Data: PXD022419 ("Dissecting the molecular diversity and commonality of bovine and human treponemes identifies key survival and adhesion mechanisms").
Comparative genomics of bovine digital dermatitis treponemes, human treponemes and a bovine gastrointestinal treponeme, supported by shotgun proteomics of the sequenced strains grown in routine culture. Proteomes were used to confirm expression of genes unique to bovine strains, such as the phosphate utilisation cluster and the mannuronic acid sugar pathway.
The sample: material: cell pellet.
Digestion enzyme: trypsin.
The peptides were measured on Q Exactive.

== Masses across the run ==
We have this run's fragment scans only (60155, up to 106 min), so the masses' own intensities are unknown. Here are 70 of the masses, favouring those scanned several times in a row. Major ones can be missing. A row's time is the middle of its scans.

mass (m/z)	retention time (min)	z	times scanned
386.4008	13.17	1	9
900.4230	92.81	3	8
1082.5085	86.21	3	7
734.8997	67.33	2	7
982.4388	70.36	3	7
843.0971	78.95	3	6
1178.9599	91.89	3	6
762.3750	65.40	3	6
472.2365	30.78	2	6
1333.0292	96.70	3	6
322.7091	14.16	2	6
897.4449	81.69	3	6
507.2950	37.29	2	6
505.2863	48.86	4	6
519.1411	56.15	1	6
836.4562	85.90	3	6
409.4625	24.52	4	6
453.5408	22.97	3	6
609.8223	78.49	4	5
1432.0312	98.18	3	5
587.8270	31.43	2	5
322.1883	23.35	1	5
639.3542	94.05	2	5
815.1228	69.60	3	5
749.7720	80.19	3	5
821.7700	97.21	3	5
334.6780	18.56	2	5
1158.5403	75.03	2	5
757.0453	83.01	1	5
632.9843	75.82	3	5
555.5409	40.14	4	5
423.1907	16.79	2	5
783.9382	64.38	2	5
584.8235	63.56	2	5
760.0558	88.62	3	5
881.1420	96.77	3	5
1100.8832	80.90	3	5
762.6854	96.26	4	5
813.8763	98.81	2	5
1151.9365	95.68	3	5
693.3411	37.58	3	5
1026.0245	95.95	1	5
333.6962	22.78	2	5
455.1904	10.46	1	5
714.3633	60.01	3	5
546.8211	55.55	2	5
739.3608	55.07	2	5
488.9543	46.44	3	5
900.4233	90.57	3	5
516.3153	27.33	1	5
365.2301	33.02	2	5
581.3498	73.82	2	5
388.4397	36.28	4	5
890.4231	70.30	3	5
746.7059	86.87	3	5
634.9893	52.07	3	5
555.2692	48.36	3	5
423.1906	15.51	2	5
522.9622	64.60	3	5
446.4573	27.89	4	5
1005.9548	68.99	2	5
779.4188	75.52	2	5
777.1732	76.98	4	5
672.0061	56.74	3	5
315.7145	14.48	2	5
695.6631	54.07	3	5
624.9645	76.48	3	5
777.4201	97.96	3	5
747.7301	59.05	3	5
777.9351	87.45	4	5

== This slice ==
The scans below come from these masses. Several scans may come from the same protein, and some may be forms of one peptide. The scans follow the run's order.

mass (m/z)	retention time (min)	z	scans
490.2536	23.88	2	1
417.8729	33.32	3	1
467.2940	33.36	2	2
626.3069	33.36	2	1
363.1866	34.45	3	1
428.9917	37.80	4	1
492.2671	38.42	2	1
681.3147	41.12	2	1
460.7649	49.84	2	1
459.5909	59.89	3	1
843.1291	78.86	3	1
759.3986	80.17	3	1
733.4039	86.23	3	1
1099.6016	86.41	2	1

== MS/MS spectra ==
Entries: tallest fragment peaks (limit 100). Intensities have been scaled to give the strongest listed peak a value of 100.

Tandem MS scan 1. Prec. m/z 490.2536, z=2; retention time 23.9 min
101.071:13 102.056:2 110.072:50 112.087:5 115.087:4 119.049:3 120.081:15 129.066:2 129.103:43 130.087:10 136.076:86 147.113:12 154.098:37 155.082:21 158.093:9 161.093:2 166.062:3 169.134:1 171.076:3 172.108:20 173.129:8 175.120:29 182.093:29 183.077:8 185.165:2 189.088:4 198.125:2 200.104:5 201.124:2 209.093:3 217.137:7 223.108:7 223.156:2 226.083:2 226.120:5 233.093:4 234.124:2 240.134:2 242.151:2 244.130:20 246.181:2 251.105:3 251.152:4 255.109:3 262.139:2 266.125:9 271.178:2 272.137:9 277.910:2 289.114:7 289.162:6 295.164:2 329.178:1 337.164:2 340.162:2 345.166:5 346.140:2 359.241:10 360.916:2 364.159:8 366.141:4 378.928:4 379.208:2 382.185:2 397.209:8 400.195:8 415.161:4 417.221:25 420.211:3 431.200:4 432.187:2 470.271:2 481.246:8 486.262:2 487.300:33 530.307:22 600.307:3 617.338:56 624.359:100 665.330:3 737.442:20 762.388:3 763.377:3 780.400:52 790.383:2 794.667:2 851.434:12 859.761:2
Identified fragments:
101.071,a1
112.087,imm(R-NH3)
136.076,imm(Y)
158.093,y1-NH3
172.108,a2
173.129,int(SI-CO)
175.120,y1
182.093,b2-H2O
183.077,b2-NH3
200.104,b2
201.124,int(SI)
223.108,int(YS-CO)
233.093,int(YS-H2O)
242.151,int(IQ)
251.105,int(YS)
272.137,y2-NH3
289.162,y2
346.140,b3-NH3
400.195,y3-NH3
417.221,y3
432.187,b4-H2O
481.246,p-H2O++
530.307,y4
600.307,y5-NH3
617.338,y5
762.388,y6-H2O
763.377,y6-NH3
780.400,y6
851.434,y7
ID: QAYSIQNR (near certain)
Source protein: Tetratricopeptide repeat protein (FUT82_15070, A0A0B7GWD4, Treponema phagedenis)
Probable co-eluting peptide: SGVIHQALR [z=2] - b3 244.130, y3 359.241, y4 487.300, y5 624.359, y6 737.442

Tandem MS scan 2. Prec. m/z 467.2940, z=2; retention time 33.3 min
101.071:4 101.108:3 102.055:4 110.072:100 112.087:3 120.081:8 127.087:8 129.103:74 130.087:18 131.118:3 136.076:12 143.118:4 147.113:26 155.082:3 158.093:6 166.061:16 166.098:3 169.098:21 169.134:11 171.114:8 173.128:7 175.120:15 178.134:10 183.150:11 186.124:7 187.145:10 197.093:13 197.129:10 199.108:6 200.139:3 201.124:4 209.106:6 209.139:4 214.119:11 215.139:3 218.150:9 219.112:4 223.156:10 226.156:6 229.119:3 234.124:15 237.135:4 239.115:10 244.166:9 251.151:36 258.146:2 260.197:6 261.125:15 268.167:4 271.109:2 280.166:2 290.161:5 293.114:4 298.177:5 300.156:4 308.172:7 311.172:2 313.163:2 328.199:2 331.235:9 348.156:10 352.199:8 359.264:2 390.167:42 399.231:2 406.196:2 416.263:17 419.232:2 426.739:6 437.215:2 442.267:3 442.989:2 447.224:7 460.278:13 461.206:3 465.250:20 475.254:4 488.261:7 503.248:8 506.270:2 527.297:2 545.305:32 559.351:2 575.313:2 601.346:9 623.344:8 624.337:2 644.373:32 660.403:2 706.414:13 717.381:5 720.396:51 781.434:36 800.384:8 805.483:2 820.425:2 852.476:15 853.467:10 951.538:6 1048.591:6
Identified fragments:
101.108,a1
102.055,imm(E)
120.081,imm(F)
129.103,y1-H2O
130.087,y1-NH3
147.113,y1
260.197,y2
359.264,y3
559.351,y5
575.313,b5
706.414,y6
805.483,y7
ID: KVFAEVLK (very likely)
Source protein: Tetratricopeptide repeat protein (FUT82_15070, A0A0B7GWD4, Treponema phagedenis)

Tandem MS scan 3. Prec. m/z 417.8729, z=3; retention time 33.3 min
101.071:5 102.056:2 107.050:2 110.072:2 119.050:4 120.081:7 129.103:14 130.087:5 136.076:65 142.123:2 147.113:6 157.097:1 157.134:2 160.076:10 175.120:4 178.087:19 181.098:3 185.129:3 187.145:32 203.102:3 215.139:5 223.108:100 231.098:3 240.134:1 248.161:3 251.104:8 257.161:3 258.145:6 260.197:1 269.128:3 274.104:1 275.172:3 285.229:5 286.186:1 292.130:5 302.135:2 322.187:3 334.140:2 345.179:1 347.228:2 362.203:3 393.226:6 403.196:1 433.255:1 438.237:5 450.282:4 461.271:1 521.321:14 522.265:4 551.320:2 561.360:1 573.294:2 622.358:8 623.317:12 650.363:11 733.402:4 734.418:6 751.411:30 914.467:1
Identified fragments:
102.056,imm(E)
120.081,imm(F)
129.103,y1-H2O
130.087,y1-NH3
136.076,imm(Y)
147.113,y1
203.102,int(TE-CO)
223.108,a2
231.098,int(TE)
251.104,b2
286.186,y2-NH3
302.135,int(TEA)
433.255,y3-NH3
450.282,y3
521.321,y4
650.363,y5
733.402,y6-H2O
751.411,y6
914.467,y7
ID: SYSYTEAFRK (near certain)
Source protein: Tetratricopeptide repeat protein (FUT82_15070, A0A0B7GWD4, Treponema phagedenis)

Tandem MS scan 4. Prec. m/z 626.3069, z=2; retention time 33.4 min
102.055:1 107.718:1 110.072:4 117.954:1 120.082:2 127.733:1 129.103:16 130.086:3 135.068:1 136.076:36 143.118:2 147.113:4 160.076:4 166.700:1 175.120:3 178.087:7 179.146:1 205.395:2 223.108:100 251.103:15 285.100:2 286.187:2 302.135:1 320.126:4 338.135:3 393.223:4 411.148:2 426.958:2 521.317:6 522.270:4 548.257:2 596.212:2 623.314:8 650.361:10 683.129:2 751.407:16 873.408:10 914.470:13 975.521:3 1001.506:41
The same neutral mass as scan 3, at another charge and at about the same time. The peaks in common include that scan's b2, y1, y4, y5, y6 and y7.
Identified fragments:
102.055,imm(E)
120.082,imm(F)
129.103,y1-H2O
130.086,y1-NH3
136.076,imm(Y)
147.113,y1
223.108,a2
251.103,b2
286.187,y2-NH3
302.135,int(TEA)
320.126,b3-H2O
338.135,b3
521.317,y4
650.361,y5
751.407,y6
914.470,y7
1001.506,y8
ID: SYSYTEAFRK (near certain)
Source protein: Tetratricopeptide repeat protein (FUT82_15070, A0A0B7GWD4, Treponema phagedenis)

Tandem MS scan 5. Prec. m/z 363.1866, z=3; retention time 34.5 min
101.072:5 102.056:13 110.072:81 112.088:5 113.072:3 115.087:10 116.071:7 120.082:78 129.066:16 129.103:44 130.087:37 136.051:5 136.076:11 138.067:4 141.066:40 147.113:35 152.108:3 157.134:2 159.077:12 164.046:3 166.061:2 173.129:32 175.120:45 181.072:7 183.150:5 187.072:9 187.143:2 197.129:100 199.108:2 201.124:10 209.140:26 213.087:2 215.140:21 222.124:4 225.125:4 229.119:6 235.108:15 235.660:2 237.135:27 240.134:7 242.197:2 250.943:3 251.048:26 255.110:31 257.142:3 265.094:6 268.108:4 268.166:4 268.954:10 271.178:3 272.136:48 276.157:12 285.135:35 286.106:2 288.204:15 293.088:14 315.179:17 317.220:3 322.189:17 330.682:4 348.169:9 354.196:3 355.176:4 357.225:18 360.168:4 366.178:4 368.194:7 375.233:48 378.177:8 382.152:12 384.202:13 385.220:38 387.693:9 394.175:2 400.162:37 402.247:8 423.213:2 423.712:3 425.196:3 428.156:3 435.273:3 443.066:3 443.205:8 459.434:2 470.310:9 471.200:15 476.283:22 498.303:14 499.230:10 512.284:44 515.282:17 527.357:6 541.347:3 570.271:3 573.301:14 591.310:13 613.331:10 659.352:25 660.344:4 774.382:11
Identified fragments:
102.056,a1
110.072,imm(H)
120.082,imm(F)
129.103,y1-H2O
130.087,y1-NH3
147.113,y1
215.140,a2
225.125,b2-H2O
276.157,y2
348.169,int(HVE-H2O)
366.178,int(HVE)
384.202,int(FHV)
387.693,y6++
400.162,int(DFH)
423.213,y7++
471.200,int(ADFH)
499.230,int(DFHV)
512.284,y4
659.352,y5
774.382,y6
ID: ELADFHVEK (near certain)
Source protein: Tetratricopeptide repeat protein (FUT82_15070, A0A0B7GWD4, Treponema phagedenis)

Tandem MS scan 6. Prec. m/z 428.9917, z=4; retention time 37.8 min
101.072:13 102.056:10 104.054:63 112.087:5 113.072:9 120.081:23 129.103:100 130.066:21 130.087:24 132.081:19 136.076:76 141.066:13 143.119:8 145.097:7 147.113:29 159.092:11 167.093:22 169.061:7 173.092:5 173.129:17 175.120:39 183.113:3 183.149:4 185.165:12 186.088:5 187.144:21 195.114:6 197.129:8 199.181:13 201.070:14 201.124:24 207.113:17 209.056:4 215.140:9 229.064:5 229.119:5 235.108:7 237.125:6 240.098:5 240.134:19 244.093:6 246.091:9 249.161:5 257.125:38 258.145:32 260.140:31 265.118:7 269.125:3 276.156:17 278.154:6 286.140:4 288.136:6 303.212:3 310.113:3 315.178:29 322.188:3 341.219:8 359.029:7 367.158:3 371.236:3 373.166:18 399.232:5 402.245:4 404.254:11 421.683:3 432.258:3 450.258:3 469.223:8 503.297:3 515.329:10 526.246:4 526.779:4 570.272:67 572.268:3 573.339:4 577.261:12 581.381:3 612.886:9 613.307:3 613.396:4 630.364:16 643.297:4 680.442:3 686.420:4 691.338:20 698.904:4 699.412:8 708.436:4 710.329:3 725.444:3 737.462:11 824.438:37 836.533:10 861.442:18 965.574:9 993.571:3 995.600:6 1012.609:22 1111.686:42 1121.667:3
Identified fragments:
102.056,imm(E)
104.054,imm(M)
112.087,imm(R-NH3)
129.103,y1-H2O
130.066,y2-NH3++
130.087,y1-NH3
147.113,y1
229.064,b2-NH3
244.093,int(AGD)
246.091,b2
258.145,y2-H2O
276.156,y2
286.140,int(GDI)
371.236,y9+++
404.254,y3
612.886,y10++
698.904,y12++
995.600,y8-NH3
1012.609,y8
1111.686,y9
ID: MNAGDIVIREPIKEK (near certain)
Source protein: Tetratricopeptide repeat protein (FUT82_15070, A0A0B7GWD4, Treponema phagedenis)

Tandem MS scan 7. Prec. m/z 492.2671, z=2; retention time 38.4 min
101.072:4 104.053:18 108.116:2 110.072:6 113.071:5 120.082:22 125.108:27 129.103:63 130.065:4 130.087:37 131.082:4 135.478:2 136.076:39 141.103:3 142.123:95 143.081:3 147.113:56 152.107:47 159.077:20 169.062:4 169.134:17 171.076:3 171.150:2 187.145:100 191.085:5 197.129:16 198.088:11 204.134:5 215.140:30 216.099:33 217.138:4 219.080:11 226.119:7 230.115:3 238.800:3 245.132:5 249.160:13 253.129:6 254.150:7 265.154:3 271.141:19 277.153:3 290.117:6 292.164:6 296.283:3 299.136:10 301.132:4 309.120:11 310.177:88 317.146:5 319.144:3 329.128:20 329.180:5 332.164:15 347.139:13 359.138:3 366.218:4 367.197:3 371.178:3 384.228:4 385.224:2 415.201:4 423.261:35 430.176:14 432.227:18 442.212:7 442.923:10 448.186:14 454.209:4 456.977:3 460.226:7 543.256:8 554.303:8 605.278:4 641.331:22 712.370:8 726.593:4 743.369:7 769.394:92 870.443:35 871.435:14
Identified fragments:
104.053,imm(M)
129.103,y1-H2O
130.087,y1-NH3
131.082,int(TG-CO)
136.076,imm(Y)
147.113,y1
159.077,int(TG)
187.145,a2
191.085,int(SM-CO)
197.129,b2-H2O
198.088,int(GAS-H2O)
215.140,b2
216.099,int(GAS)
217.138,int(ML-CO)
219.080,int(SM)
230.115,int(TGA)
245.132,int(ML)
249.160,int(LY-CO)
254.150,b3-H2O
277.153,int(LY)
290.117,int(ASM)
292.164,y2-H2O
310.177,y2
317.146,int(TGAS)
332.164,int(SML)
347.139,int(GASM)
423.261,y3
543.256,b6-H2O
554.303,y4
641.331,y5
712.370,y6
769.394,y7
870.443,y8
ID: LTGASMLYK (near certain)
Source protein: Tetratricopeptide repeat protein (FUT82_15070, A0A0B7GWD4, Treponema phagedenis)

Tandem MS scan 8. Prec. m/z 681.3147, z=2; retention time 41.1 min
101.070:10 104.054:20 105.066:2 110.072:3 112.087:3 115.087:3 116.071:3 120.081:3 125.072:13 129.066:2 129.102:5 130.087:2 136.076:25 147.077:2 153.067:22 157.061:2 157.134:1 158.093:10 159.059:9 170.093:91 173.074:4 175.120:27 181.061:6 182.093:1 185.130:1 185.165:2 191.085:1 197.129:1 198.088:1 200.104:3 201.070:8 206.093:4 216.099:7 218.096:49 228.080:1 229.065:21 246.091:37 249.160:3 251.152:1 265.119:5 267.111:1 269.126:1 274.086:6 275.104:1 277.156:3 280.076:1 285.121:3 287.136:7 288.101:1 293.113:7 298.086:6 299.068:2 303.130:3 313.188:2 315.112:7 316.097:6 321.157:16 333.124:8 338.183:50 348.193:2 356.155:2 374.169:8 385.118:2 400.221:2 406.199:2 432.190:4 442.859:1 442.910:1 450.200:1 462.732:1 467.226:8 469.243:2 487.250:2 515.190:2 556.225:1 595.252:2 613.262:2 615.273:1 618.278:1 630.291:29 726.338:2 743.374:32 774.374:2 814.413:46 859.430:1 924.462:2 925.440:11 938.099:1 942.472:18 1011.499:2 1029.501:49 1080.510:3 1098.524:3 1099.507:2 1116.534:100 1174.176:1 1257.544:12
Identified fragments:
101.070,imm(Q)
104.054,imm(M)
112.087,imm(R-NH3)
136.076,imm(Y)
157.134,int(AL-CO)
158.093,y1-NH3
175.120,y1
185.130,int(AL)
198.088,int(SQ-H2O)
200.104,int(QA)
216.099,int(SQ)
218.096,a2
228.080,b2-H2O
229.065,b2-NH3
246.091,b2
249.160,int(LY-CO)
265.119,int(YE-CO)
269.126,int(SQA-H2O)
275.104,int(YE-H2O)
277.156,int(LY)
285.121,int(SSQ-H2O)
287.136,int(SQA)
293.113,int(YE)
303.130,int(SSQ)
313.188,int(QAL)
315.112,b3-H2O
316.097,b3-NH3
321.157,y2-NH3
333.124,b3
338.183,y2
348.193,int(ALY)
374.169,int(SSQA)
400.221,int(SQAL)
406.199,int(LYE)
450.200,y3-NH3
462.732,y7-H2O++
467.226,y3
613.262,y4-NH3
630.291,y4
743.374,y5
814.413,y6
924.462,y7-H2O
925.440,y7-NH3
942.472,y7
1011.499,y8-H2O
1029.501,y8
1098.524,y9-H2O
1099.507,y9-NH3
1116.534,y9
ID: NMSSQALYEYR (near certain)
Source protein: Tetratricopeptide repeat protein (FUT82_15070, A0A0B7GWD4, Treponema phagedenis)

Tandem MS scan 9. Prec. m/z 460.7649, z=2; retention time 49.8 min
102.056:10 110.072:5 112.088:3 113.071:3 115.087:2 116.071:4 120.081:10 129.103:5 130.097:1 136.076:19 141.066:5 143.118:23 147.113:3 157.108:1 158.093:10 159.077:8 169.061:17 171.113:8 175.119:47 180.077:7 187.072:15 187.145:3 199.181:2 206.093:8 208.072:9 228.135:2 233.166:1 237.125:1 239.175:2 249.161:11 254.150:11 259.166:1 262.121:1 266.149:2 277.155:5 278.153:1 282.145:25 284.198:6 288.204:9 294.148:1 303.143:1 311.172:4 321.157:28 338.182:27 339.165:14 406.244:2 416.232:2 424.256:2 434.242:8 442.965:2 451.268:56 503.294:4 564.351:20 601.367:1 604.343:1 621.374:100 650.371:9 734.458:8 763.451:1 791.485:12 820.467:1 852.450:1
Identified fragments:
102.056,a1
112.088,imm(R-NH3)
136.076,imm(Y)
143.118,int(GL-CO)
157.108,y1-H2O
158.093,y1-NH3
159.077,a2
169.061,b2-H2O
171.113,int(GL)
175.119,y1
187.072,b2
228.135,int(GLG)
249.161,int(LY-CO)
277.155,int(LY)
282.145,b3-H2O
284.198,int(LGL)
321.157,y2-NH3
338.182,y2
339.165,b4-H2O
434.242,y3-NH3
451.268,y3
564.351,y4
604.343,y5-NH3
621.374,y5
734.458,y6
791.485,y7
ID: EGLGLLYR (near certain)
Source protein: Tetratricopeptide repeat protein (FUT82_15070, A0A0B7GWD4, Treponema phagedenis)

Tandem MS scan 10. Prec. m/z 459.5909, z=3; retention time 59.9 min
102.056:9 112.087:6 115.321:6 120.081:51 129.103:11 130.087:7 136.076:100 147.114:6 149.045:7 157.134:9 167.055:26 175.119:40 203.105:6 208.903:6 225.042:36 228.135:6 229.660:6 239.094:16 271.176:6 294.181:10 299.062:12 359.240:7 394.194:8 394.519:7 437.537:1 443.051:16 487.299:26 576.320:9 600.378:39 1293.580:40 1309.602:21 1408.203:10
Identified fragments:
102.056,imm(E)
112.087,imm(R-NH3)
136.076,imm(Y)
175.119,y1
271.176,y2-NH3
359.240,y3
487.299,y4
600.378,y5
ID: QAAETYILQALR (very likely)
Source protein: Tetratricopeptide repeat protein (FUT82_15070, A0A0B7GWD4, Treponema phagedenis)

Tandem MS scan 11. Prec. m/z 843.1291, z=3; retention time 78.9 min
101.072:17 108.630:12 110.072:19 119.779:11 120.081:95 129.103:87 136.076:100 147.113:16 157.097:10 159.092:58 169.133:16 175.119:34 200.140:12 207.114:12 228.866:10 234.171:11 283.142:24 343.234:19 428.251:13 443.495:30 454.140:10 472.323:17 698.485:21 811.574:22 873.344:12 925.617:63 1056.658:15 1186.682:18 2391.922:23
Identified fragments:
101.072,imm(Q)
175.119,y1
283.142,int(PGQ)
428.251,b4
472.323,y4
698.485,y6
811.574,y7
925.617,y8
1056.658,y9
ID: EAKVETDTVSPGQQMNLLLALLR picked at isotope +1 (very likely)
Source protein: Tetratricopeptide repeat protein (FUT82_15070, A0A0B7GWD4, Treponema phagedenis)

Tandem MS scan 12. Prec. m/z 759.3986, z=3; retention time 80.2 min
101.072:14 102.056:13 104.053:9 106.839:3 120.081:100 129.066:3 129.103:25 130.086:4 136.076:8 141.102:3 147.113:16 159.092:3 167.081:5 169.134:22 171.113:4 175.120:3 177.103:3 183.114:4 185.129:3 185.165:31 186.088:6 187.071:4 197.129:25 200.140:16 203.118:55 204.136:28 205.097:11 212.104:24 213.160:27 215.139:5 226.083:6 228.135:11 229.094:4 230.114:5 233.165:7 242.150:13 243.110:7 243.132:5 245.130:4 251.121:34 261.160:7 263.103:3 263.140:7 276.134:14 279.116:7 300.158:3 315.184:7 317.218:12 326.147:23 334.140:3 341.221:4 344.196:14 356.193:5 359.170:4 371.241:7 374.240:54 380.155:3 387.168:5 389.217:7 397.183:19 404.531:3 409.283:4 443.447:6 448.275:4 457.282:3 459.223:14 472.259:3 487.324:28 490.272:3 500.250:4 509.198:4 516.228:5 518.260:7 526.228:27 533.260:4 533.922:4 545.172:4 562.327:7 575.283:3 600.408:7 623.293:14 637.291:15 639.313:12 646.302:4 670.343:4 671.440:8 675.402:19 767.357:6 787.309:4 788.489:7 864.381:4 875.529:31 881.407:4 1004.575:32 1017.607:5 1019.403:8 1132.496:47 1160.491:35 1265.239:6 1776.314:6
Identified fragments:
101.072,imm(Q)
102.056,imm(E)
104.053,imm(M)
120.081,imm(F)
129.103,y1-H2O
130.086,y1-NH3
147.113,y1
204.136,y2
228.135,int(GLG)
251.121,a2
276.134,int(GFA)
279.116,b2
300.158,int(IEG)
317.218,y3
326.147,int(PNN)
334.140,int(EGF)
341.221,int(IGLG)
356.193,int(LQN)
374.240,y4
389.217,int(GFAL)
397.183,int(PNNA)
487.324,y5
526.228,int(PNNAE)
600.408,y6
639.313,int(PNNAEL)
671.440,y7
787.309,b7-NH3
875.529,y9
1004.575,y10
ID: FMPNNAELQNIEGFALIGLGK (near certain)
Source protein: Tetratricopeptide repeat protein (FUT82_15070, A0A0B7GWD4, Treponema phagedenis)

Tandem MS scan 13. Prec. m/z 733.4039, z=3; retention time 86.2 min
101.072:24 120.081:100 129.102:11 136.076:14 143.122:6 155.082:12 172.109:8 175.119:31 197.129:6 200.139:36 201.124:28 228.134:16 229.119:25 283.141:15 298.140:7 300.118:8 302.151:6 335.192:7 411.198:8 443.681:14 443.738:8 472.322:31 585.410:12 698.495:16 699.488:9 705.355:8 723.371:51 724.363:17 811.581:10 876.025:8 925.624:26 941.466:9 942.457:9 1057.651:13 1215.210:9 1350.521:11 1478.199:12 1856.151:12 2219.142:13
Identified fragments:
101.072,imm(Q)
175.119,y1
201.124,a2
229.119,b2
283.141,int(PGQ)
411.198,int(PGQQ)
472.322,y4
585.410,y5
698.495,y6
811.581,y7
925.624,y8
ID: VETDTVSPGQQMNLLLALLR (very likely)
Source protein: Tetratricopeptide repeat protein (FUT82_15070, A0A0B7GWD4, Treponema phagedenis)

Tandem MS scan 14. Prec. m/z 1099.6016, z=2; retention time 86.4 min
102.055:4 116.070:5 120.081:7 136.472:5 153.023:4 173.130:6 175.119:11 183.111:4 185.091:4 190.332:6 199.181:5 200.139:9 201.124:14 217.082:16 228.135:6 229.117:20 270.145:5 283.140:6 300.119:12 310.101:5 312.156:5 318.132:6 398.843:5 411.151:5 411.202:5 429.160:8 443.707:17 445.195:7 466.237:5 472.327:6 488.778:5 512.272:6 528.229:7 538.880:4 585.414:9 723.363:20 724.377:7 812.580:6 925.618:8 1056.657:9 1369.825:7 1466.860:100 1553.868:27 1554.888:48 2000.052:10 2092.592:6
Same neutral mass as scan 13, in a different charge state and at about the same time. Recurring here: that scan's b2, y1, y4, y5 and y8.
Identified fragments:
102.055,imm(E)
175.119,y1
185.091,int(SP)
200.139,int(NL-CO)
201.124,a2
217.082,int(TD)
228.135,int(NL)
229.117,b2
283.140,int(PGQ)
300.119,int(TDT-H2O)
312.156,b3-H2O
318.132,int(TDT)
411.202,int(PGQQ)
445.195,b4
472.327,y4
528.229,b5-H2O
585.414,y5
925.618,y8
1056.657,y9
1369.825,y12
1466.860,y13
1553.868,y14
ID: VETDTVSPGQQMNLLLALLR (near certain)
Source protein: Tetratricopeptide repeat protein (FUT82_15070, A0A0B7GWD4, Treponema phagedenis)

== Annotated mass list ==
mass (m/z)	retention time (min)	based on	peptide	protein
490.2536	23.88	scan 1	QAYSIQNR	Tetratricopeptide repeat protein (A0A0B7GWD4)
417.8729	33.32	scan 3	SYSYTEAFRK	Tetratricopeptide repeat protein (A0A0B7GWD4)
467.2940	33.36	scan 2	KVFAEVLK	Tetratricopeptide repeat protein (A0A0B7GWD4)
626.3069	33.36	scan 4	SYSYTEAFRK	Tetratricopeptide repeat protein (A0A0B7GWD4)
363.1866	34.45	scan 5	ELADFHVEK	Tetratricopeptide repeat protein (A0A0B7GWD4)
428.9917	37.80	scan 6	MNAGDIVIREPIKEK	Tetratricopeptide repeat protein (A0A0B7GWD4)
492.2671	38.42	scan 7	LTGASMLYK	Tetratricopeptide repeat protein (A0A0B7GWD4)
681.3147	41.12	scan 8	NMSSQALYEYR	Tetratricopeptide repeat protein (A0A0B7GWD4)
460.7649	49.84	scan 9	EGLGLLYR	Tetratricopeptide repeat protein (A0A0B7GWD4)
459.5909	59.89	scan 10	QAAETYILQALR	Tetratricopeptide repeat protein (A0A0B7GWD4)
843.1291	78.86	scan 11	EAKVETDTVSPGQQMNLLLALLR picked at isotope +1	Tetratricopeptide repeat protein (A0A0B7GWD4)
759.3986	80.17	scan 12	FMPNNAELQNIEGFALIGLGK	Tetratricopeptide repeat protein (A0A0B7GWD4)
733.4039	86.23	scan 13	VETDTVSPGQQMNLLLALLR	Tetratricopeptide repeat protein (A0A0B7GWD4)
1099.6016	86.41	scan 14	VETDTVSPGQQMNLLLALLR	Tetratricopeptide repeat protein (A0A0B7GWD4)

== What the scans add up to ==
- Scans 1, 2, 3, 4, 5, 6, 7, 8, 9, 10, 11, 12, 13 and 14: 12 peptides of Tetratricopeptide repeat protein (FUT82_15070, A0A0B7GWD4, Treponema phagedenis). These scans cover residues 99-119, 125-132, 154-162, 189-200, 331-339, 347-357, 414-421, 479-488, 596-603 and 634-671 of its 674 residues.